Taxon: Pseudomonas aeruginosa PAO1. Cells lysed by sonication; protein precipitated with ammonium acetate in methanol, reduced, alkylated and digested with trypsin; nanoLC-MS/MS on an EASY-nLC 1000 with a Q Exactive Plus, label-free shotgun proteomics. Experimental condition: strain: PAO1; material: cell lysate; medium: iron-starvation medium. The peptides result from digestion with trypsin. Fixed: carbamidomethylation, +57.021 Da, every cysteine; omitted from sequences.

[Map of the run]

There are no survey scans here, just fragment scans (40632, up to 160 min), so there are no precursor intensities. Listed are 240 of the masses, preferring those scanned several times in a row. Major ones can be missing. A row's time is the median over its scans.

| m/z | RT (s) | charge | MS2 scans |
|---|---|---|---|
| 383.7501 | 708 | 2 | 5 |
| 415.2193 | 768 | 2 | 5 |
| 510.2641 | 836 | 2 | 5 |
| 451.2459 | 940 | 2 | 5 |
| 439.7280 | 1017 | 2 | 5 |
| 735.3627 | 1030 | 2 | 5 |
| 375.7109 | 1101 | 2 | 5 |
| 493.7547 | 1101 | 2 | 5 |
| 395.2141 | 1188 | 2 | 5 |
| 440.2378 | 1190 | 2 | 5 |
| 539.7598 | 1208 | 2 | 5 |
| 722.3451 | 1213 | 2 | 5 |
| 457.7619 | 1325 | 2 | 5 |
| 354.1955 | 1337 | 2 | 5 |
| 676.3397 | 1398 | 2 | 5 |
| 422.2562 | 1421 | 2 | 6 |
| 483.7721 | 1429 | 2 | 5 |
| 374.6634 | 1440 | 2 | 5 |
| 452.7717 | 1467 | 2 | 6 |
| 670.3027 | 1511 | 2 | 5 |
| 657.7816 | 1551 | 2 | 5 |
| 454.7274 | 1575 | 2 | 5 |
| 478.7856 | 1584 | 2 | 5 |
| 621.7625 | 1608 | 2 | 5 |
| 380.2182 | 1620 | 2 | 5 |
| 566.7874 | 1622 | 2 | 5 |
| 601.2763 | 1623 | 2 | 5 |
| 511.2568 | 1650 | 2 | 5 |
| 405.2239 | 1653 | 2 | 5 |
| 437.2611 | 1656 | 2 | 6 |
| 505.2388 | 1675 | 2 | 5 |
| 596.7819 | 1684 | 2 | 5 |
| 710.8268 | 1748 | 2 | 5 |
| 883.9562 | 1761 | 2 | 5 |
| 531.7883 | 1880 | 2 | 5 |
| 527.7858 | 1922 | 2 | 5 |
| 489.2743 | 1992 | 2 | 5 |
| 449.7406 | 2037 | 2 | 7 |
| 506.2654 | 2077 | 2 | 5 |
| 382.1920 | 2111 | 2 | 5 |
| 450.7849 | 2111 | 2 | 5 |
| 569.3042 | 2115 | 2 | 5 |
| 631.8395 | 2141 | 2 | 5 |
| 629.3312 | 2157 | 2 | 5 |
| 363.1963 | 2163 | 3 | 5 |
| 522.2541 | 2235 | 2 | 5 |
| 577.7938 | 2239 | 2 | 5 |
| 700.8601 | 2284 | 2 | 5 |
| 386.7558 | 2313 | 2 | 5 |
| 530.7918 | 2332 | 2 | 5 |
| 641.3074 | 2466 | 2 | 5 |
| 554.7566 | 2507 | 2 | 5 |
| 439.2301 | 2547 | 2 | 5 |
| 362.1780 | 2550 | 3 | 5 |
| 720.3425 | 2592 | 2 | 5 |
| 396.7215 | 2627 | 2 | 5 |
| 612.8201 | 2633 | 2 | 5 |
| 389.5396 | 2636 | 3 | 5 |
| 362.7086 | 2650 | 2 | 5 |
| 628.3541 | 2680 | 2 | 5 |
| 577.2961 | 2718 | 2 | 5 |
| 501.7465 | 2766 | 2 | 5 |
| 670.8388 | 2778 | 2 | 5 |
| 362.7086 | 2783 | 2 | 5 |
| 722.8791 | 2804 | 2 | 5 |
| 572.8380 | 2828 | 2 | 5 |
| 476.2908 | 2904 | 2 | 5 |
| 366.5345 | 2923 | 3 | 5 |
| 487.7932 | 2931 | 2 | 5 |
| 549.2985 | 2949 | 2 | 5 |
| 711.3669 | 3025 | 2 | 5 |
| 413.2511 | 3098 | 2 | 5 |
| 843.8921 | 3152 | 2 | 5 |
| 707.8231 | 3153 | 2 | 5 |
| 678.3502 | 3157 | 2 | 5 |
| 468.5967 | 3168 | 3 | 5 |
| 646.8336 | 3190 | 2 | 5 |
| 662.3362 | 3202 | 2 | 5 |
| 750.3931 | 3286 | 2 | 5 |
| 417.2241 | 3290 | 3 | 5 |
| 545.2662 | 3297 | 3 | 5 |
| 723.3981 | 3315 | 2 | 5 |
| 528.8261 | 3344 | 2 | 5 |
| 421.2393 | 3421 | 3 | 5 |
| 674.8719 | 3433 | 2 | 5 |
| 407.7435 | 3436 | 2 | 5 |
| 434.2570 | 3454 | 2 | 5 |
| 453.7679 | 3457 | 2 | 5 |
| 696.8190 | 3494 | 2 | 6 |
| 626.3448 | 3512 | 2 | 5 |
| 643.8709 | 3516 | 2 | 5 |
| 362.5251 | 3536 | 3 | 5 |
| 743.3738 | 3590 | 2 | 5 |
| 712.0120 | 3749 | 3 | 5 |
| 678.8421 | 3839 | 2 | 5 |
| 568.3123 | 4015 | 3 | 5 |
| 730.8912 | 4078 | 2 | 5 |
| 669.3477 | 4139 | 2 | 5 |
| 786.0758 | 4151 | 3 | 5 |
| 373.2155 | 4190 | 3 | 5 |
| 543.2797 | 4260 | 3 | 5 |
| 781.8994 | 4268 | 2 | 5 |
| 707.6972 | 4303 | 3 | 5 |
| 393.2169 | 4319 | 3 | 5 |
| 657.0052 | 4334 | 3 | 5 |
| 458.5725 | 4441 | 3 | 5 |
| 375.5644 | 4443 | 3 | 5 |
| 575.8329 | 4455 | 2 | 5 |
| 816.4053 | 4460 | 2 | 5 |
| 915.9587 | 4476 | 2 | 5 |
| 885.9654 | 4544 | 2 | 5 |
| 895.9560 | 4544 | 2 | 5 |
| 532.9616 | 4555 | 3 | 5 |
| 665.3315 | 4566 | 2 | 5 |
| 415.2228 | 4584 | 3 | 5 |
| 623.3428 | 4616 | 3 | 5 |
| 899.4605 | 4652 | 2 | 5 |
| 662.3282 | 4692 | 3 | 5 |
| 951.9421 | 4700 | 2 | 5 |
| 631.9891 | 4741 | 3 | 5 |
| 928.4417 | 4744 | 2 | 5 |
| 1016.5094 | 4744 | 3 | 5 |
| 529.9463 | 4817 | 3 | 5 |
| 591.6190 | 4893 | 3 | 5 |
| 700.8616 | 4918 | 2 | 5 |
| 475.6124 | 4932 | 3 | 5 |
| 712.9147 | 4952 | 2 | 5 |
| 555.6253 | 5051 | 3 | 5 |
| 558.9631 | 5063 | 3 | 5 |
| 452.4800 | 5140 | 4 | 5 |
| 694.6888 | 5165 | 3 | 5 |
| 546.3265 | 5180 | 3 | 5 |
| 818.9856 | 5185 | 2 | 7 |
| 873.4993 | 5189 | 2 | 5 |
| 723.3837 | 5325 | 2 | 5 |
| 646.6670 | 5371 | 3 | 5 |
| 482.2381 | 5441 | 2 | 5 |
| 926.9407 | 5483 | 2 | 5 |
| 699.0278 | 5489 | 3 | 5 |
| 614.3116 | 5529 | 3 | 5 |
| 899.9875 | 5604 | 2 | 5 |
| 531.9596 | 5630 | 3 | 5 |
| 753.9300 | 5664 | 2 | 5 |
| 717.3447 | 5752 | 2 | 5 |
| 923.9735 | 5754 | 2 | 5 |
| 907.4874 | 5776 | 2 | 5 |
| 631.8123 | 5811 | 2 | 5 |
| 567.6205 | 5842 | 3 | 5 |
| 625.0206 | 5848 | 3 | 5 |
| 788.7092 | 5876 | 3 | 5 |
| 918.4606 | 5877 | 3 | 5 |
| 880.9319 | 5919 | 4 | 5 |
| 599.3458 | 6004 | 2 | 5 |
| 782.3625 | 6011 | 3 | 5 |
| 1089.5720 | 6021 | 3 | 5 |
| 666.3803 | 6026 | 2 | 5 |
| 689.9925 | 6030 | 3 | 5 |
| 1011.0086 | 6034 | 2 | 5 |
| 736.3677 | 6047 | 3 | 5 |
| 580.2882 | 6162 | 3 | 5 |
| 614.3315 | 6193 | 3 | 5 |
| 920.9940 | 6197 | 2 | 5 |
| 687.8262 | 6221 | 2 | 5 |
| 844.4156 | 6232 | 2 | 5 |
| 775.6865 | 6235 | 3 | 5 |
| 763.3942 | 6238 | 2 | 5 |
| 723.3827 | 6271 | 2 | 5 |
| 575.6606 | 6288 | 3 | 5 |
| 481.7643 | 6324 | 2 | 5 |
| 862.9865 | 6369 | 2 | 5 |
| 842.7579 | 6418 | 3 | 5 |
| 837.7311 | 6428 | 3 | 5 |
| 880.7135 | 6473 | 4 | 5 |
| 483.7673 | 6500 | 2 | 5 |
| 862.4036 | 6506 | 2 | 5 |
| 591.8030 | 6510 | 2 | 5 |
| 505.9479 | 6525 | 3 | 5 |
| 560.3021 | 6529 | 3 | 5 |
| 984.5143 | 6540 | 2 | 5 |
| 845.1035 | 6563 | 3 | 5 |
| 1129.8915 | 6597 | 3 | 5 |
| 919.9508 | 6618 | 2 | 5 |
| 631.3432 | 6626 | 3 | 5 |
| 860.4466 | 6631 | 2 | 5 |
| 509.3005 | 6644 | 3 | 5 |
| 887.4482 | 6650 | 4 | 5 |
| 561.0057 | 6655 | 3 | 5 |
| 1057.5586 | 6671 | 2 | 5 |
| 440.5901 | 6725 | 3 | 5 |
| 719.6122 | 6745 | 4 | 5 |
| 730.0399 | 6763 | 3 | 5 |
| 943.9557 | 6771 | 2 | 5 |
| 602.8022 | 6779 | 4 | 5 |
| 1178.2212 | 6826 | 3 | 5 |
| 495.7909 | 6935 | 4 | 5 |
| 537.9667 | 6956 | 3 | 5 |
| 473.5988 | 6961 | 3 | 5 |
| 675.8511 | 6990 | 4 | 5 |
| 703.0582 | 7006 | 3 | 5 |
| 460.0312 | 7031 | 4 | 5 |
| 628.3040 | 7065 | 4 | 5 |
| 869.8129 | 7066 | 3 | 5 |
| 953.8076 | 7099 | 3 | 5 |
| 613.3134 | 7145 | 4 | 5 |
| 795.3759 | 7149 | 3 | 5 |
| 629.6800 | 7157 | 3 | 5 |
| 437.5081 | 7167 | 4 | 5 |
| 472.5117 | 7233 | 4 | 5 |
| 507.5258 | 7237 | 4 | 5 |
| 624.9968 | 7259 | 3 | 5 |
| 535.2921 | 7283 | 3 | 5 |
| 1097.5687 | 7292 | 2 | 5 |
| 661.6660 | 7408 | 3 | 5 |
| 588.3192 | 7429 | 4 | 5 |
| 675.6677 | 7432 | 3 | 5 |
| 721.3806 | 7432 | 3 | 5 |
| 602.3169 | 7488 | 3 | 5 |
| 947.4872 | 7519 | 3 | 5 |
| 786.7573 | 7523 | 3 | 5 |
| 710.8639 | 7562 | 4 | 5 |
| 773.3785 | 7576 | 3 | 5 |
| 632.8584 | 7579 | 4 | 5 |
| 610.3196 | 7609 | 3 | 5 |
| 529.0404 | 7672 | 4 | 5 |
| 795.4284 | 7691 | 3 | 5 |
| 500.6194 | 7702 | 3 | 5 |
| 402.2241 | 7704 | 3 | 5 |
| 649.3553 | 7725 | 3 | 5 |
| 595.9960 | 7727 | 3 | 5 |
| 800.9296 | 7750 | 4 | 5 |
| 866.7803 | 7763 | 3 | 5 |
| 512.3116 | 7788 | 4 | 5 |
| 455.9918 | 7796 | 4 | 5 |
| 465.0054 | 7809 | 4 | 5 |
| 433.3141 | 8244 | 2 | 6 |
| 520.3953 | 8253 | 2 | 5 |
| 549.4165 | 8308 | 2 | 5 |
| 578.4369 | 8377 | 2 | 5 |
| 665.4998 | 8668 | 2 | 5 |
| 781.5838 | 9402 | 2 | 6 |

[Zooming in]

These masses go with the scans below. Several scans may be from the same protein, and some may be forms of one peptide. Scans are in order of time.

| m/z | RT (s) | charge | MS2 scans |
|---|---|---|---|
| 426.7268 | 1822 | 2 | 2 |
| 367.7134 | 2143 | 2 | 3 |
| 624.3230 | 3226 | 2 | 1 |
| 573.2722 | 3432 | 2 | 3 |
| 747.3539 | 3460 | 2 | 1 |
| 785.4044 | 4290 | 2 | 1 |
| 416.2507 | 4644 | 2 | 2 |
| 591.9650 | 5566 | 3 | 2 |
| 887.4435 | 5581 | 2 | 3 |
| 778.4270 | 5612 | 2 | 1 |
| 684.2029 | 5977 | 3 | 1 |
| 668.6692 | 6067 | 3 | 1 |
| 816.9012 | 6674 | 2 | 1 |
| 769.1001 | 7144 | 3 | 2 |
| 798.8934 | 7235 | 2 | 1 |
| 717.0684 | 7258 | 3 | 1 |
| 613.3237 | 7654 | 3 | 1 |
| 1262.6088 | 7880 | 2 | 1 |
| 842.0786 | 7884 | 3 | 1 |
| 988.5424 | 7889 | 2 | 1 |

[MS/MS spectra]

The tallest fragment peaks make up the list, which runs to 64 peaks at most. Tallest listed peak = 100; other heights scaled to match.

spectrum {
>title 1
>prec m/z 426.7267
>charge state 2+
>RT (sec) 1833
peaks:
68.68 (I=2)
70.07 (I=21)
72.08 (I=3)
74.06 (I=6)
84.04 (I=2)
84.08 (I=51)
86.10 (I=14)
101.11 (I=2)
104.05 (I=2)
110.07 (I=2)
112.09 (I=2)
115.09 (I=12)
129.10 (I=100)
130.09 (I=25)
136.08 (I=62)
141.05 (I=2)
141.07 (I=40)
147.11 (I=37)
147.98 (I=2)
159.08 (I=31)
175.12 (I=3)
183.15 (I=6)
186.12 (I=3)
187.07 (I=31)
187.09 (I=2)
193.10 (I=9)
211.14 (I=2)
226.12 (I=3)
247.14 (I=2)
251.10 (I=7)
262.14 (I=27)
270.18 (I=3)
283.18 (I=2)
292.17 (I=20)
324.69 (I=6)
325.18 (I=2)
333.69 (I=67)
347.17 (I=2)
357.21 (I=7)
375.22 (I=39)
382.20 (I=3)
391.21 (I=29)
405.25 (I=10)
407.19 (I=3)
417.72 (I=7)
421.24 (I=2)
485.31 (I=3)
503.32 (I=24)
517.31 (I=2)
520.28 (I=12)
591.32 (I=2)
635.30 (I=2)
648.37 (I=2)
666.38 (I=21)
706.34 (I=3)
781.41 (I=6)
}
Marked peaks: y_1-18 (129.10); Imm-Y (136.08); Imm-K-17 (84.08); y_1 (147.11); y_1-17 (130.09); b_2 (292.17); parent-18(2+) (417.72); Imm-V (72.08); b_3 (407.19); b_6 (706.34); b_5 (635.30); a_1 (101.11); Imm-E-18 (84.04)
Top candidate: KYDEVAK, uncertain, 50%; or something unlisted, uncertain, 50%

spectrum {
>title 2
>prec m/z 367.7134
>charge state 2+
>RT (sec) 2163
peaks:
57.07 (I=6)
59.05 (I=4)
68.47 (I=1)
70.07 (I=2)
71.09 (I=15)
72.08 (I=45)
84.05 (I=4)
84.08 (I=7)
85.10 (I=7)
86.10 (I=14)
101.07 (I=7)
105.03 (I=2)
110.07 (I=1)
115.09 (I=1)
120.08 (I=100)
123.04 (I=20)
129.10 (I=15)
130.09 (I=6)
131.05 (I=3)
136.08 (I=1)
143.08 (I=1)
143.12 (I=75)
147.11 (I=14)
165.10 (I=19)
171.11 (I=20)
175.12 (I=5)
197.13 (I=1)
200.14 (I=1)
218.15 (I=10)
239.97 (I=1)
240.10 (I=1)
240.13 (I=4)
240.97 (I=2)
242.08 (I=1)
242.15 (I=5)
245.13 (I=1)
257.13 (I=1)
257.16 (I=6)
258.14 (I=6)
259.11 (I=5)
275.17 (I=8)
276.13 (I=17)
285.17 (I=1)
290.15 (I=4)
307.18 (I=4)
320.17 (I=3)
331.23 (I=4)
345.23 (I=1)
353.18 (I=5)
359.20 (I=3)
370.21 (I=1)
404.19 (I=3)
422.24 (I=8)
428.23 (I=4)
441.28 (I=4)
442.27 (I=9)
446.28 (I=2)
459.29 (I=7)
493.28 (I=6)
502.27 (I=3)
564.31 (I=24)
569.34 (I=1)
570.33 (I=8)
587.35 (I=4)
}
Marked peaks: Imm-F (120.08); a_2 (143.12); Imm-V (72.08); y_5 (564.31); b_2 (171.11); int FQ (276.13); y_1-18 (129.10); y_1 (147.11); y_3 (422.24); y_2 (275.17); Imm-K-17 (84.08); Imm-Q (101.07); y_1-17 (130.09); y_4 (493.28); y_2-17 (258.14); y_2-18 (257.16); b_3 (242.15); int AAF (290.15); Imm-Q-17 (84.05); parent-17(2+) (359.20); int AA-28 (115.09); int AA (143.08)
Top candidate: AVAAFQK, secure, 98%

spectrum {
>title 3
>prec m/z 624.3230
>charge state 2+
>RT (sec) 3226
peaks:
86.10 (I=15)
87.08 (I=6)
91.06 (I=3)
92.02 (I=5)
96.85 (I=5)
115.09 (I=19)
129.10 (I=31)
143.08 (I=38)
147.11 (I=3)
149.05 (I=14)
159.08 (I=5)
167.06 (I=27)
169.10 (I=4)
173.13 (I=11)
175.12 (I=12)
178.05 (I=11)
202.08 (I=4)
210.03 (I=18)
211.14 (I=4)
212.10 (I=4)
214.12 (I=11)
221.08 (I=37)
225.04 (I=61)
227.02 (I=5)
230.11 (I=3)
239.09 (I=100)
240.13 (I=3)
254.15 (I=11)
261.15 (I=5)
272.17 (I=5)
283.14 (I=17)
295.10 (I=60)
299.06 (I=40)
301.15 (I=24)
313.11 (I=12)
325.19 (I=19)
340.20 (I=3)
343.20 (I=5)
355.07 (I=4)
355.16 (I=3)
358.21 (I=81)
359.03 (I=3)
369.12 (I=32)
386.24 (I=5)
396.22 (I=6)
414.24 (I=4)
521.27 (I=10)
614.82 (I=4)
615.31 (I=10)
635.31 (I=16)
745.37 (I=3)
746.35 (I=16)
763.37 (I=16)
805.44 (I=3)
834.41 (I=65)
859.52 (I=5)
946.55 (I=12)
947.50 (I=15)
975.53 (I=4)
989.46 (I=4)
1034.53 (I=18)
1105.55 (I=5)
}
Marked peaks: y_4 (358.21); y_8 (834.41); b_2 (143.08); y_1-18 (129.10); b_4 (301.15); a_2 (115.09); y_10 (1034.53); b_4-18 (283.14); y_6 (635.31); y_7-17 (746.35); y_7 (763.37); y_9 (947.50); Imm-L/I (86.10); b_3 (214.12); parent-18(2+) (615.31); y_5 (521.27); b_5-18 (396.22); y_3 (261.15); int AASL (343.20); a_5 (386.24); y_11 (1105.55); b_5 (414.24); int PGG (212.10); int AAS (230.11); y_4-18 (340.20); y_1 (147.11)
Top candidate: AAASLAQNYPGGK, secure, 99%

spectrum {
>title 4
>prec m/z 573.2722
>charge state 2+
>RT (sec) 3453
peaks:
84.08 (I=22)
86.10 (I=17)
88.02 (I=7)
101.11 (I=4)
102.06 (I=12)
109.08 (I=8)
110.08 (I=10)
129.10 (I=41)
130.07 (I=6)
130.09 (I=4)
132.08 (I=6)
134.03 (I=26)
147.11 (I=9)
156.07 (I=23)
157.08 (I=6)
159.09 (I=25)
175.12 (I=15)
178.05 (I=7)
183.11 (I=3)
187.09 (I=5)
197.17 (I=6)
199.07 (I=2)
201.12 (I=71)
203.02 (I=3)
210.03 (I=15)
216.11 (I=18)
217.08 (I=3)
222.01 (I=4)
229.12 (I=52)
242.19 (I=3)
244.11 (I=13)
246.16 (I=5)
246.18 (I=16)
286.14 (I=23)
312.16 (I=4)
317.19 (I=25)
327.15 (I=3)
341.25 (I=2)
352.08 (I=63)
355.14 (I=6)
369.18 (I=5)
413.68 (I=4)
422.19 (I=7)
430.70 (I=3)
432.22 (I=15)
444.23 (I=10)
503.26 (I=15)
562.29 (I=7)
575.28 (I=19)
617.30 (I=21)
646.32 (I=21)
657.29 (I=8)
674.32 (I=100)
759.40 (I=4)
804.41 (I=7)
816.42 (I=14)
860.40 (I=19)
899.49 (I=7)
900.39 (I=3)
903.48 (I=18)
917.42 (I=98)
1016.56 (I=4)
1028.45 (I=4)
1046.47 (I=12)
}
Marked peaks: y_7 (674.32); y_9 (917.42); a_2 (201.12); b_2 (229.12); Imm-W (159.09); y_3 (317.19); b_3 (286.14); y_6 (617.30); y_8 (860.40); int GW-28 (216.11); y_1 (175.12); y_4 (432.22); y_5 (503.26); int GW (244.11); y_10 (1046.47); Imm-E (102.06); y_7-17 (657.29); y_8-17(2+) (422.19); y_2 (246.16); y_10-18 (1028.45); y_8(2+) (430.70); b_9 (900.39)
Top candidate: VEGWGNADAAR, secure, 99%

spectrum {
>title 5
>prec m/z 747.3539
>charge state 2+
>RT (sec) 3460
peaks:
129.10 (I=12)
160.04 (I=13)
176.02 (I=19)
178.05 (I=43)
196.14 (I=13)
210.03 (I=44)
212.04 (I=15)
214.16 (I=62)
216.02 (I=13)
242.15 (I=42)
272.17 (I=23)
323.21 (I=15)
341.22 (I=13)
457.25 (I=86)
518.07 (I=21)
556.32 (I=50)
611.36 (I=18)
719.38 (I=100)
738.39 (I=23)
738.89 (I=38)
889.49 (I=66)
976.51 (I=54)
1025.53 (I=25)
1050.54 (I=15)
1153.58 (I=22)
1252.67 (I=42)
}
Marked peaks: y_6 (719.38); y_4 (457.25); y_8 (889.49); y_9 (976.51); y_5 (556.32); y_2 (272.17)
Top candidate: SSDNNSGIYVGQPR, uncertain, 45%; or SSDNNSGLYVGQPR, uncertain, 45%

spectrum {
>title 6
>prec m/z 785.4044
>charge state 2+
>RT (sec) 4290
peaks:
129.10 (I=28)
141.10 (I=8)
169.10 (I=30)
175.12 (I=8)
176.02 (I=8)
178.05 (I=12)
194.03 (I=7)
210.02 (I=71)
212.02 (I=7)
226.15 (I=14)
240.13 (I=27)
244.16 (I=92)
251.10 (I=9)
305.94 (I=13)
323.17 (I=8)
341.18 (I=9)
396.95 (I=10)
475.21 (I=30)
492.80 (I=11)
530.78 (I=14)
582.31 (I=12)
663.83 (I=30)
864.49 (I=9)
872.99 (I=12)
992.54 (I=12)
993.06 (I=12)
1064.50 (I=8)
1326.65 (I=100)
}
Marked peaks: nothing assigned
Top candidate: no reliable match

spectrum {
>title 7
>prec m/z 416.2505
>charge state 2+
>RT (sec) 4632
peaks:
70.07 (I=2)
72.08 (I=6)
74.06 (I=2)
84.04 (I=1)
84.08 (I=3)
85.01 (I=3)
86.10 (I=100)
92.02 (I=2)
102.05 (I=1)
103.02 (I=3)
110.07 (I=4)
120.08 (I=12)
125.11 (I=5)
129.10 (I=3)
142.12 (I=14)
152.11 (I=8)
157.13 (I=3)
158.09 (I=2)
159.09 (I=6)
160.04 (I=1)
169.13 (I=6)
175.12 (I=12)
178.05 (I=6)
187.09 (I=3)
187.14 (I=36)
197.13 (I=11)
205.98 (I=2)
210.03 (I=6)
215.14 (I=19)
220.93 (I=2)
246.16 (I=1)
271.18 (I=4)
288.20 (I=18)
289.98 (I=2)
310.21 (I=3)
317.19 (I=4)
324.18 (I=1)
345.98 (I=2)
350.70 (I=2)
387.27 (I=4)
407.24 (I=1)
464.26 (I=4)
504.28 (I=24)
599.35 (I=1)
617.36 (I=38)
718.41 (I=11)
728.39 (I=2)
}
Marked peaks: Imm-L/I (86.10); y_5 (617.36); a_2 (187.14); y_4 (504.28); b_2 (215.14); y_2 (288.20); y_1 (175.12); y_6 (718.41); b_2-18 (197.13); y_2-17 (271.18); b_3-18 (310.21); Imm-T (74.06); y_1-17 (158.09); y_6-18(2+) (350.70); Imm-E (102.05); y_5-18 (599.35); Imm-E-18 (84.04); parent-18(2+) (407.24)
Top candidate: LTLSELR, secure, 98%

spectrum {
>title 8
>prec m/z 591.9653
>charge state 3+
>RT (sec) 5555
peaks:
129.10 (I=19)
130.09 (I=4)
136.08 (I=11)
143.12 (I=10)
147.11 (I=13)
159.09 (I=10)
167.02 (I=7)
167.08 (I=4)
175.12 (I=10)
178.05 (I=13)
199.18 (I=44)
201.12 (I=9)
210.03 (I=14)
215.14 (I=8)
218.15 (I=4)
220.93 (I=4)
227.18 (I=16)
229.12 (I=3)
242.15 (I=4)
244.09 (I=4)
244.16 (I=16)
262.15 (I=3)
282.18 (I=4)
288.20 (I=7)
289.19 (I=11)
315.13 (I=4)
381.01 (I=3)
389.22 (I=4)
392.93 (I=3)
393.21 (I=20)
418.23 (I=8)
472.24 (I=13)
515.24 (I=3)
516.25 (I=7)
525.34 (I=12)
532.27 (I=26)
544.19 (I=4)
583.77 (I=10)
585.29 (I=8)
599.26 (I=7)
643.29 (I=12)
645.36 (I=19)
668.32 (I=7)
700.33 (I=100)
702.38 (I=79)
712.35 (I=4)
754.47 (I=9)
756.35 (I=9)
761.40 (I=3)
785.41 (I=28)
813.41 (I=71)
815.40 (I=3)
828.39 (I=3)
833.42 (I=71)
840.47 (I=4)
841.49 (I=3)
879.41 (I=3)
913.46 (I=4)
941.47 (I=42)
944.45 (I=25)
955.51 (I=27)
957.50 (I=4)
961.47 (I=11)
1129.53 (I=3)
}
Marked peaks: b_6 (700.33); y_7 (702.38); b_7 (813.41); y_8 (833.42); b_8 (941.47); a_7 (785.41); y_5 (532.27); y_9-17 (944.45); y_1-18 (129.10); y_6 (645.36); y_1 (147.11); y_9-18(2+) (472.24); y_9 (961.47); y_3 (289.19); a_2 (201.12); y_4 (418.23); y_2 (218.15); y_1-17 (130.09); int NEA (315.13); int IQ (242.15); int NE (244.09); b_2 (229.12); b_10 (1129.53); y_8-18 (815.40); y_5-17 (515.24)
Top candidate: DIREEGIQMGLNEAAK, secure, 99%

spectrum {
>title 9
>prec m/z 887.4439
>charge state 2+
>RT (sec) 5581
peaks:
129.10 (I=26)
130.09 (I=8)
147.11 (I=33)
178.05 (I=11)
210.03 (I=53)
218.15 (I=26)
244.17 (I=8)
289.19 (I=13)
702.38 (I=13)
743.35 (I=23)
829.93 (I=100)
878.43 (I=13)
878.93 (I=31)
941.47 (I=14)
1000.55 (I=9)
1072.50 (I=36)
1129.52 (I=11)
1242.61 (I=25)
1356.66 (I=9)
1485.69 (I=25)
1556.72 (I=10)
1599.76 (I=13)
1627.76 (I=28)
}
The same neutral mass as scan 8, at another charge and at about the same time. Recurring here: scan 8's b_8, b_10, y_1, y_2, y_3 and y_7.
Marked peaks: y_15(2+) (829.93); b_9 (1072.50); y_1 (147.11); parent-17(2+) (878.93); b_15 (1627.76); y_2 (218.15); y_1-18 (129.10); b_11 (1242.61); b_13 (1485.69); b_13(2+) (743.35); b_8 (941.47); y_3 (289.19); y_7 (702.38); parent-18(2+) (878.43); b_10 (1129.52); b_14 (1556.72); b_12 (1356.66); y_1-17 (130.09)
Top candidate: DIREEGIQMGLNEAAK, secure, 99%

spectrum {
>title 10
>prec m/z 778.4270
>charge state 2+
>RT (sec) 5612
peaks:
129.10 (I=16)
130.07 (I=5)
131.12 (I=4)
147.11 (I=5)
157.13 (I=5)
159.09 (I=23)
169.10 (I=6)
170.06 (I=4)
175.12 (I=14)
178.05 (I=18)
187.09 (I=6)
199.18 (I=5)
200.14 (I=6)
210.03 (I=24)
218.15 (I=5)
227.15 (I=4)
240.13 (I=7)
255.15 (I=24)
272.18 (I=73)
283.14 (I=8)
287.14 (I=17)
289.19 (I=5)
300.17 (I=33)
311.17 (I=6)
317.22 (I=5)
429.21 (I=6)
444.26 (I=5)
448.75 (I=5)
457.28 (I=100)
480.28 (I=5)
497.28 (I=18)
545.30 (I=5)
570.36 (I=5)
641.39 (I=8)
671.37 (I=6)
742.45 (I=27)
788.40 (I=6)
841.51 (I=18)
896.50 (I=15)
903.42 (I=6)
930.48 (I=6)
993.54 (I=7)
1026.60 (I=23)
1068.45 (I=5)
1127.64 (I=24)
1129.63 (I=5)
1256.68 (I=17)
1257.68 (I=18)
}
Marked peaks: y_5 (457.28); a_2 (272.18); b_2 (300.17); y_8 (742.45); y_12 (1127.64); y_11 (1026.60); Imm-W (159.09); y_13 isotope (1257.68); y_9 (841.51); int TGQ (287.14); y_13 (1256.68); y_1-18 (129.10); y_7 (641.39); int PAA (240.13); int PA (169.10); int PAAA (311.17); b_3 (429.21); y_1 (147.11); y_3 (289.19); y_2 (218.15); y_6 (570.36)
Top candidate: WLETGQVTAIPAAAK, secure, 99%

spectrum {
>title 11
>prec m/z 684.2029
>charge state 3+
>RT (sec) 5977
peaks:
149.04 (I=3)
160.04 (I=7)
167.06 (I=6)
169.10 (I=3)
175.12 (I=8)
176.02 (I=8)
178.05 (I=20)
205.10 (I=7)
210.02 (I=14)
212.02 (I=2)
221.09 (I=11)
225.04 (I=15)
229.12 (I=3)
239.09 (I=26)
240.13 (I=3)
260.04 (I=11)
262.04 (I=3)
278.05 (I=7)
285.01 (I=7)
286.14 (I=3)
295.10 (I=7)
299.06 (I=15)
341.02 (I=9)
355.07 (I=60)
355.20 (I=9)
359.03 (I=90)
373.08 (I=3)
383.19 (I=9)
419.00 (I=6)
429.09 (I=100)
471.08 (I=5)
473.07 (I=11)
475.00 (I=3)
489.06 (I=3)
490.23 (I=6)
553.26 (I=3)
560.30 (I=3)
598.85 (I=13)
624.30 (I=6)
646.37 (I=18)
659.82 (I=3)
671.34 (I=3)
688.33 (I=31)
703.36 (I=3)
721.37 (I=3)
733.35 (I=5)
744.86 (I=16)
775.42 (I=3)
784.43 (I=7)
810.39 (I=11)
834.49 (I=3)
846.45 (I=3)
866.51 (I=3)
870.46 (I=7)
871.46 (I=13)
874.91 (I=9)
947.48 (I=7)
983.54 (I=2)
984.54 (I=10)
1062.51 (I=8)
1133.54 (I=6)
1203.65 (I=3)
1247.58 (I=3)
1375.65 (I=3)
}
Marked peaks: nothing assigned
Top candidate: not identified
Some peaks fit a peptide that may have been co-isolated: FGVEMIGANADTIDKAEDR, charge 3, m/z 684.66; its peaks: y_1 (175.12); b_2 (205.10); y_4 (490.23); y_6 (733.35); y_8 (947.48); y_9 (1062.51); y_10 (1133.54); y_11 (1247.58)

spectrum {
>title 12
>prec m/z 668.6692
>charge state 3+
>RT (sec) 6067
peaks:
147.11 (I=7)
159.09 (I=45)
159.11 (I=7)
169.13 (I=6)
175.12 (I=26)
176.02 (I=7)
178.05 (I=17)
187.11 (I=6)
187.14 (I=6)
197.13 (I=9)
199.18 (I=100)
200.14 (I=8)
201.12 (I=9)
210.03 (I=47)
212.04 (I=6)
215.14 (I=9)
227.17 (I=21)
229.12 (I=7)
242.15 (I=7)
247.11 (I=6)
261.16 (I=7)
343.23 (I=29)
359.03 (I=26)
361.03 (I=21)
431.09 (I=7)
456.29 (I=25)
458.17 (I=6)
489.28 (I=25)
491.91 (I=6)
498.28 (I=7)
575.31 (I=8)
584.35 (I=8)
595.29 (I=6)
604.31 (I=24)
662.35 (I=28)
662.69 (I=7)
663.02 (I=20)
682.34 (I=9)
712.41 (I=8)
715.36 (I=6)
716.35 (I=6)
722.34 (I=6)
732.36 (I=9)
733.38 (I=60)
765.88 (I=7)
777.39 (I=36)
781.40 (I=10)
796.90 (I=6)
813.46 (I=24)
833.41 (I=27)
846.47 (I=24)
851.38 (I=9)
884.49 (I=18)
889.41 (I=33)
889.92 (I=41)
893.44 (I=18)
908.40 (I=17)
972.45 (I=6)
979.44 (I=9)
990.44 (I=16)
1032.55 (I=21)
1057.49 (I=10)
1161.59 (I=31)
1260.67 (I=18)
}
Marked peaks: a_2 (199.18); y_7 (733.38); Imm-W (159.09); y_16(2+) isotope (889.92); y_16(2+) (889.41); y_10 (1161.59); y_6 (662.35); y_8 (846.47); y_9 (1032.55); b_2 (227.17); y_11 (1260.67); y_5 (575.31); y_2 (261.16); y_1 (147.11); b_9 (972.45); y_7-17 (716.35)
Top candidate: LIGCDNAVEWIASGKENK, secure, 99%
Further peaks fit a co-eluting peptide: VLHEDLDAYLTQDGSVAR, charge 3, m/z 668.00; its peaks: y_1 (175.12); y_5 (489.28); y_6 (604.31); y_7 (732.36); y_8 (833.41); b_8 (893.44)

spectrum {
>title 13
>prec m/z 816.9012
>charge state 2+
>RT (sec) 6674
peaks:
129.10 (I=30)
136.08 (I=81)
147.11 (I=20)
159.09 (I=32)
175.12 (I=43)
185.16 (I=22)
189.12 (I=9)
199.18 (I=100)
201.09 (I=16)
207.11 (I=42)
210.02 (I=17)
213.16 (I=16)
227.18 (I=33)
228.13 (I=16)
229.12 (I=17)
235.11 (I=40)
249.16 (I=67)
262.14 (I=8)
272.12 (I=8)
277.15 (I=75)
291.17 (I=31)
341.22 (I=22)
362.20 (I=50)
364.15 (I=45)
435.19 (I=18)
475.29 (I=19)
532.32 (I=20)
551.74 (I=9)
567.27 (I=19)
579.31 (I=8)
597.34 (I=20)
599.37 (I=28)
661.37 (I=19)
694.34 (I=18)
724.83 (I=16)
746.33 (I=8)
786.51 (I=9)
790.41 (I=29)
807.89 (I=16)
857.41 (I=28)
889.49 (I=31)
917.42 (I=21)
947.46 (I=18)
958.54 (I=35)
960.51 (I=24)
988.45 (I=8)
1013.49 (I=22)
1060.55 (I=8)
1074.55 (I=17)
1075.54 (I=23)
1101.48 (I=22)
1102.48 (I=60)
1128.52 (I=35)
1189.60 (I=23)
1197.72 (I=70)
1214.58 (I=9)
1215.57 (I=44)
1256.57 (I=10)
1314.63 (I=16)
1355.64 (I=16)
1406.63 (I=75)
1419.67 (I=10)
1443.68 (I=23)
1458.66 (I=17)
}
Compared with scan 12, the neutral mass is about 371.20 Da lighter. Shared peaks include that scan's b_2 and y_1. Moved by the same mass: that scan's y_11 to 889.49 (y_8 here).
Marked peaks: a_2 (199.18); y_13 (1406.63); y_4 (362.20); b_2 (227.18); Imm-W (159.09); y_3 (291.17); y_8 (889.49); y_1-18 (129.10); y_7 (790.41); y_9 (960.51); y_11 (1189.60); y_10 isotope (1075.54); y_1 (147.11); y_6 (661.37); y_5 (475.29); y_10 (1074.55); parent-18(2+) (807.89)
Top candidate: LIGCDNAVEWIASGK, probable, 90%

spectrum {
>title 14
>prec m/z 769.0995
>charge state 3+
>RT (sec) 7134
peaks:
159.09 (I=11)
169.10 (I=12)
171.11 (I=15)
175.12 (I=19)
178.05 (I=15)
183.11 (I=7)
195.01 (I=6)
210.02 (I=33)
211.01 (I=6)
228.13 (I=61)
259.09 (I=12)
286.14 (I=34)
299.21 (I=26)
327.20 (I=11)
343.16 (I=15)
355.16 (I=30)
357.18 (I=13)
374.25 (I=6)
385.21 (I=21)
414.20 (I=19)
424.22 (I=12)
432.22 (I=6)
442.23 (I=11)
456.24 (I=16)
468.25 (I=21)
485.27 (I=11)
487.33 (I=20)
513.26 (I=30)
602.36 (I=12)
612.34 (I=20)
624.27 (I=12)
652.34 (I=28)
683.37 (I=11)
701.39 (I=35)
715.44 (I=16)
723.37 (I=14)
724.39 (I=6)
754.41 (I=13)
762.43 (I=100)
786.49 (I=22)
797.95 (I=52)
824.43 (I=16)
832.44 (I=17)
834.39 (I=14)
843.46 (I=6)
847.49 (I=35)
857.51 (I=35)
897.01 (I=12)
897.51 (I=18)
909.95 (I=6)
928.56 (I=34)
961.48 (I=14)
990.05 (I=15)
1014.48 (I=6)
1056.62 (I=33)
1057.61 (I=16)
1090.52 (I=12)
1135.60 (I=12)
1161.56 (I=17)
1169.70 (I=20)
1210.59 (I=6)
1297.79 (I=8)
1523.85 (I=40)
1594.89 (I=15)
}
Marked peaks: y_14(2+) (762.43); b_3 (228.13); y_15(2+) (797.95); y_14 (1523.85); y_16(2+) (847.49); y_8 (857.51); y_9 (928.56); int AVD (286.14); y_10 (1056.62); b_6 (513.26); int PEQ (355.16); a_4 (299.21); y_7 (786.49); int PEQL (468.25); int VDAV (385.21); b_7 (612.34); y_4 (487.33); y_11 (1169.70); y_1 (175.12); y_17(2+) isotope (897.51); y_6 (715.44); y_19(2+) (990.05); int AV (171.11); y_15 (1594.89); int GAVD (343.16); int AVDA (357.18); b_5-18 (424.22); y_17(2+) (897.01); y_5 (602.36); int AP (169.10); a_6 (485.27); b_5 (442.23); b_4 (327.20); y_3 (374.25)
Top candidate: VGAVDAVVAPEQLQAAALDLAKR, secure, 99%
Further peaks fit a co-eluting peptide: MPSAVGYQPTLAEEMGVLQER, charge 3, m/z 769.38; its peaks: y_3 (432.22); y_6 (701.39); y_7 (832.44); y_8 (961.48); y_9 (1090.52); y_10 (1161.56)

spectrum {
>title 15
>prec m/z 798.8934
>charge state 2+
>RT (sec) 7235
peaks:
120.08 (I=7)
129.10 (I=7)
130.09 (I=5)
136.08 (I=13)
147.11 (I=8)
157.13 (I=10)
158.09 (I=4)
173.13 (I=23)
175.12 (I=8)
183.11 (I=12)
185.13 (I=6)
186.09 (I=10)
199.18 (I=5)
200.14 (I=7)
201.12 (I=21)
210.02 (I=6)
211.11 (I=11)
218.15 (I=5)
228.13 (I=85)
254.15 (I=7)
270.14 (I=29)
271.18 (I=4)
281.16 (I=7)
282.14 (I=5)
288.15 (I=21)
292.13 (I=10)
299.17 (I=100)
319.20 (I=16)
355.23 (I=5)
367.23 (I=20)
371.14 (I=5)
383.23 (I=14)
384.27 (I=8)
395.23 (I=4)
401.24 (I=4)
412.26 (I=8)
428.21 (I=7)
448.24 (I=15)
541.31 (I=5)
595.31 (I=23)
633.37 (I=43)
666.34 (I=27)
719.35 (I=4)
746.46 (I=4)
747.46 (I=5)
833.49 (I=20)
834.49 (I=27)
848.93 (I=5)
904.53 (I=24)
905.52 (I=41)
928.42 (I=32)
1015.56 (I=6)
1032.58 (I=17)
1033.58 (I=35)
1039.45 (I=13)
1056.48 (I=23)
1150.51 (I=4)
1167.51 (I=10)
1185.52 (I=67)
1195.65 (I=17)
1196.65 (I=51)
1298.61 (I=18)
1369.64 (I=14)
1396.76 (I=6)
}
Marked peaks: b_3 (299.17); b_2 (228.13); y_10 (1185.52); y_8 (928.42); y_6 (666.34); y_9 (1056.48); y_5 (595.31); y_2-17 (201.12); y_11 (1298.61); y_3 (319.20); y_4 (448.24); y_12 (1369.64); y_9-17 (1039.45); b_2-17 (211.11); y_10-18 (1167.51); int AI-28 (157.13); int NA (186.09); y_1 (147.11); b_4 (412.26); y_1-18 (129.10); a_2 (200.14); int NAIE (428.21); Imm-F (120.08); b_3-18 (281.16); int AI (185.13); y_2 (218.15); y_1-17 (130.09); b_3-17 (282.14); a_3 (271.18); b_4-17 (395.23); int NA-28 (158.09)
Top candidate: LNAIEQMMAFETAK, secure, 99%
Further peaks fit a co-eluting peptide: SLSIYQASIPTFLR, charge 2, m/z 798.44; its peaks: y_1 (175.12); b_3 (288.15); b_4 (401.24); y_5 (633.37); y_6 (746.46); y_7 (833.49); y_8 (904.53); y_9 (1032.58); y_10 (1195.65)

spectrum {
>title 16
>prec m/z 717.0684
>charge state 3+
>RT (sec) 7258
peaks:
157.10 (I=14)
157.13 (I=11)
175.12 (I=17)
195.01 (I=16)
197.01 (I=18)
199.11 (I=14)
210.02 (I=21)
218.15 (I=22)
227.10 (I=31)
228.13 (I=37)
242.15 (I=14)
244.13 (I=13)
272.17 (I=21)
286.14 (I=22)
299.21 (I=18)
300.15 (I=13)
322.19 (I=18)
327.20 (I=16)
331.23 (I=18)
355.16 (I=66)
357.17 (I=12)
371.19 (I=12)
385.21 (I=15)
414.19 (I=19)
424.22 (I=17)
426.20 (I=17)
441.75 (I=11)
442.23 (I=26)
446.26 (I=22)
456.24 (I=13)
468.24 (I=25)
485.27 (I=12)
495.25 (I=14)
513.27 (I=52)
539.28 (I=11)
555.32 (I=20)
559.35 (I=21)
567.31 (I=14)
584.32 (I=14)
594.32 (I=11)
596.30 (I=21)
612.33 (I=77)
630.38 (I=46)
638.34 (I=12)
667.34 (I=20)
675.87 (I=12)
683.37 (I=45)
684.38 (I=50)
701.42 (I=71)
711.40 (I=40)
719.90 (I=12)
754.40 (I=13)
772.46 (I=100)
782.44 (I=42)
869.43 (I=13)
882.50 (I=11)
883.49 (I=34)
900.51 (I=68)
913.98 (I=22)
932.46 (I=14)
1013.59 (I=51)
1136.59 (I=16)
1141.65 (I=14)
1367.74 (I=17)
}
Compared with scan 14, the neutral mass is about 156.09 Da lighter. Shared peaks include that scan's b_3, b_4, b_5, b_6 and b_7. Shifted by that mass: that scan's y_3 to 218.15 (y_2 here), y_4 to 331.23 (y_3 here), y_5 to 446.26 (y_4 here), y_6 to 559.35 (y_5 here), y_7 to 630.38 (y_6 here).
Marked peaks: y_8 (772.46); b_7 (612.33); y_7 (701.42); y_9 (900.51); int PEQ (355.16); b_6 (513.27); y_10 (1013.59); y_13(2+) (684.38); y_6 (630.38); b_9 (782.44); b_8 (711.40); b_3 (228.13); y_9-17 (883.49); int PE (227.10); b_5 (442.23); int PEQL (468.24); y_2 (218.15); y_4 (446.26); int AVD (286.14); y_5 (559.35); int PEQLQ (596.30); int PEQLQA (667.34); y_3 (331.23); a_4 (299.21); b_5-18 (424.22); int APEQ (426.20); y_13 (1367.74); b_4 (327.20); b_12 (1136.59); int VDAV (385.21); int PE-28 (199.11); b_2 (157.10); y_11 (1141.65); b_6-18 (495.25); int QL (242.15); int ALD (300.15); y_13-17(2+) (675.87); int AVDA (357.17); a_6 (485.27); int EQL (371.19); y_14(2+) (719.90); b_7-18 (594.32); y_9-18 (882.50); y_9-18(2+) (441.75)
Top candidate: VGAVDAVVAPEQLQAAALDLAK, secure, 99%

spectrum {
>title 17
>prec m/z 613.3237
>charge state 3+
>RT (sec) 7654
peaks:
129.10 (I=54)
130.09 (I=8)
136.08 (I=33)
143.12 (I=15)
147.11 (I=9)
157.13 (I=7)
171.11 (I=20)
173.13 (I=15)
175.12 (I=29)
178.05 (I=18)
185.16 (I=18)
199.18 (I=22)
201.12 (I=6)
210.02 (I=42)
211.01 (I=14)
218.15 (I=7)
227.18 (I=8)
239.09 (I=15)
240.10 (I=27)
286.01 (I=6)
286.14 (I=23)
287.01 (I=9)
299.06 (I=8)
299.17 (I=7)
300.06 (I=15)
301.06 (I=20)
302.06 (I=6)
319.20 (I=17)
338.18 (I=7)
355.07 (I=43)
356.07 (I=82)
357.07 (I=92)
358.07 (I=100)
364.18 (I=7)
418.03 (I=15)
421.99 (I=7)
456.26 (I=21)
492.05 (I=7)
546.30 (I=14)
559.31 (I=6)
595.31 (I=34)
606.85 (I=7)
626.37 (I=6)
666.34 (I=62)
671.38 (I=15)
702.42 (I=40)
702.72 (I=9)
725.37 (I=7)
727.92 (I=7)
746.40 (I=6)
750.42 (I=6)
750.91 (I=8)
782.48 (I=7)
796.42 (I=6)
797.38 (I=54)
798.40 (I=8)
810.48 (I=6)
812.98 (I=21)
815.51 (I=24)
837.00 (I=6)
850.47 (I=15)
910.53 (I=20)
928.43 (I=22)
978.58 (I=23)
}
Against scan 15, this peptide measures about 241.18 Da heavier. Shared peaks include that scan's y_1, y_2, y_3, y_5, y_6 and y_8.
Marked peaks: y_6 (666.34); y_7 (797.38); y_1-18 (129.10); y_5 (595.31); y_8 (928.43); b_8 (910.53); y_3 (319.20); y_1 (147.11); y_1-17 (130.09); b_7 (782.48); y_2 (218.15); y_2-17 (201.12)
Top candidate: LKLNAIEQMMAFETAK, secure, 98%
Further peaks fit a co-eluting peptide: LGDVLSYLYLGSAALKR, charge 3, m/z 613.68; its peaks: b_2 (171.11); y_1 (175.12); b_3 (286.14); y_7 (702.42); y_8 (815.51); y_9 (978.58)

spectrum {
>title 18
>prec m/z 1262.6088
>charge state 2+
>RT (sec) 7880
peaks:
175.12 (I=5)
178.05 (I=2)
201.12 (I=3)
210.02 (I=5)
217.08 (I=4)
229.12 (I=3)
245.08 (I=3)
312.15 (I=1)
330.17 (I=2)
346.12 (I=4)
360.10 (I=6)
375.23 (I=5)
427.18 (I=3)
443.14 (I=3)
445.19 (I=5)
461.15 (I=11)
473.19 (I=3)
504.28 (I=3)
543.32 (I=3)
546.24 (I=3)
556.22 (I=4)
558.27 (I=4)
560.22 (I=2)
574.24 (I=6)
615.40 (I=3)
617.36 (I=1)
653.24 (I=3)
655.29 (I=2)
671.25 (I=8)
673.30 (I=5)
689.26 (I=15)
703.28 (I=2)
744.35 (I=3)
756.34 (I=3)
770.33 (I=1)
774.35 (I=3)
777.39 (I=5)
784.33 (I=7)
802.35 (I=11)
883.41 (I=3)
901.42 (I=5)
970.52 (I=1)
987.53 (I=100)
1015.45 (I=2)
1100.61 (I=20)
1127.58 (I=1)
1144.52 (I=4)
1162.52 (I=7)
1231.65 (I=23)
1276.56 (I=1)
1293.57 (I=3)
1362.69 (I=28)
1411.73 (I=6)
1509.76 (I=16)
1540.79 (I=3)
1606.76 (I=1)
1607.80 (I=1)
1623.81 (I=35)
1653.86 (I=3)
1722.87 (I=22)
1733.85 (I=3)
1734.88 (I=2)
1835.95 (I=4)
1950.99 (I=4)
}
Marked peaks: y_8 (987.53); y_13 (1623.81); y_11 (1362.69); y_10 (1231.65); y_14 (1722.87); y_9 (1100.61); y_12 (1509.76); b_6 (689.26); int TDED (461.15); b_7 (802.35); b_6-18 (671.25); b_7-18 (784.33); b_10 (1162.52); b_5 (574.24); int DED (360.10); b_8 (901.42); y_1 (175.12); y_6 (777.39); y_3 (375.23); y_15 (1835.95); int TD (217.08); b_10-18 (1144.52); int TDE (346.12); y_16 (1950.99); b_5-18 (556.22); y_4 (504.28); a_2 (201.12); b_8-18 (883.41); b_4-18 (427.18); b_11 (1293.57); b_2 (229.12); a_7 (774.35); int DEDI (473.19); a_5 (546.24); int DE (245.08); b_3 (330.17); b_9 (1015.45); b_3-18 (312.15); y_5 (617.36); y_13-17 (1606.76)
Top candidate: EVTDEDIVNFMMIPLCLETVR, secure, 99%

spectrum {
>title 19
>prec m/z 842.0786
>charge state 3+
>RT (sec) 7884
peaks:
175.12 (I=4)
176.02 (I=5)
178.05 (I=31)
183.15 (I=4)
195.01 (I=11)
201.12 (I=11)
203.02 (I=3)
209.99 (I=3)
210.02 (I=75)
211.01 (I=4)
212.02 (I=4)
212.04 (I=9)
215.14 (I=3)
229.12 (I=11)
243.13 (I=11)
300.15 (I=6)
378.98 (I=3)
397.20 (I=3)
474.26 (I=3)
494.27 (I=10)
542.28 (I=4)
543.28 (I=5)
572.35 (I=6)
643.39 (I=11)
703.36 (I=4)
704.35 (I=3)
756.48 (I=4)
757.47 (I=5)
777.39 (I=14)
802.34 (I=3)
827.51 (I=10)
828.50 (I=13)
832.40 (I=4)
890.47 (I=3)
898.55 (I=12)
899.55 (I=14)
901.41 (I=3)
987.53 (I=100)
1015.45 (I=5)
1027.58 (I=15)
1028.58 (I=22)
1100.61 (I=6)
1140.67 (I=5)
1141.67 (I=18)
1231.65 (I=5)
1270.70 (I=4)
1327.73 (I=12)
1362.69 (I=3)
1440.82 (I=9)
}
Same neutral mass as scan 18, at another charge and at about the same time. Recurring here: that scan's b_8, b_9, y_1, y_6, y_8, y_9, y_10 and y_11.
Marked peaks: y_8 (987.53); y_6 (777.39); a_2 (201.12); b_2 (229.12); y_8(2+) (494.27); y_9 (1100.61); b_9 (1015.45); y_10 (1231.65); y_1 (175.12); b_8 (901.41); y_11 (1362.69); y_7 (890.47); b_7 (802.34)
Top candidate: EVTDEDIVNFMMIPLCLETVR, secure, 99%

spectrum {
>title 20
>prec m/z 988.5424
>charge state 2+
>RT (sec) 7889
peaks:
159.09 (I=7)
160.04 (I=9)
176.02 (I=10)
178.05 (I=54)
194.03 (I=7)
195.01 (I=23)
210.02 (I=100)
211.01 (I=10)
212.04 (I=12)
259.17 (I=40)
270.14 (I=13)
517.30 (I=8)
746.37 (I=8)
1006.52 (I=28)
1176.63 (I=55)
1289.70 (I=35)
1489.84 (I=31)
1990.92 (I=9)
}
Marked peaks: y_10 (1176.63); y_11 (1289.70); y_13 (1489.84); y_8 (1006.52); b_3-18 (270.14); y_4 (517.30); y_6 (746.37)
Top candidate: TSVAQSLIGLFLNDQELK, probable, 90%

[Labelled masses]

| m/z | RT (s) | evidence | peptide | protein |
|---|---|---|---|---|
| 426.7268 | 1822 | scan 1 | KYDEVAK (uncertain) | fadB, if the peptide is right |
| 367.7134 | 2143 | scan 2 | AVAAFQK | ppa |
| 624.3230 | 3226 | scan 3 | AAASLAQNYPGGK | pbpG |
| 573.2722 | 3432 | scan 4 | VEGWGNADAAR | ppa |
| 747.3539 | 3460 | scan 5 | SSDNNSGIYVGQPR (I or L uncertain) | Probable TonB-dependent receptor (Q9HYX3) |
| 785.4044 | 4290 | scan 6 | unassigned | - |
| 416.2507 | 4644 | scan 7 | LTLSELR | fadB |
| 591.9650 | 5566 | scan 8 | DIREEGIQMGLNEAAK | fadB |
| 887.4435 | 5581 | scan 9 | DIREEGIQMGLNEAAK | fadB |
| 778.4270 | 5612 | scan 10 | WLETGQVTAIPAAAK | pbpG |
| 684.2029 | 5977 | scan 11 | unassigned | - |
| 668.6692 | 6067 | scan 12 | LIGCDNAVEWIASGKENK | fadB |
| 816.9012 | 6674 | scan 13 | LIGCDNAVEWIASGK | fadB |
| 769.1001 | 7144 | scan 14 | VGAVDAVVAPEQLQAAALDLAKR | fadB |
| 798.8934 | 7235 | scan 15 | LNAIEQMMAFETAK | fadB |
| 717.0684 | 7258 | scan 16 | VGAVDAVVAPEQLQAAALDLAK | fadB |
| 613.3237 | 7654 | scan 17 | LKLNAIEQMMAFETAK | fadB |
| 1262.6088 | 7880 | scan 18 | EVTDEDIVNFMMIPLCLETVR | fadB |
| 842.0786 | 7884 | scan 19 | EVTDEDIVNFMMIPLCLETVR | fadB |
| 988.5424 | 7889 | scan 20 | TSVAQSLIGLFLNDQELK | fadB |

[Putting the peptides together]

- Scans 2 and 4: 2 peptides of Inorganic pyrophosphatase (ppa, Q9HWZ6). These scans cover residues 153-163 and 169-175 of its 175 residues.
- Scans 3 and 10: 2 peptides of D-alanyl-D-alanine endopeptidase (pbpG, P72161). These scans cover residues 127-139 and 275-289 of its 310 residues.
- Scans 7, 8, 9, 12, 13, 14, 15, 16, 17, 18, 19 and 20: 10 peptides of Fatty acid oxidation complex subunit alpha (fadB, Q9HZJ2). These scans cover residues 35-41, 158-175, 182-204, 223-238, 284-301, 344-359 and 621-641 of its 715 residues. Scan 1 may belong here too.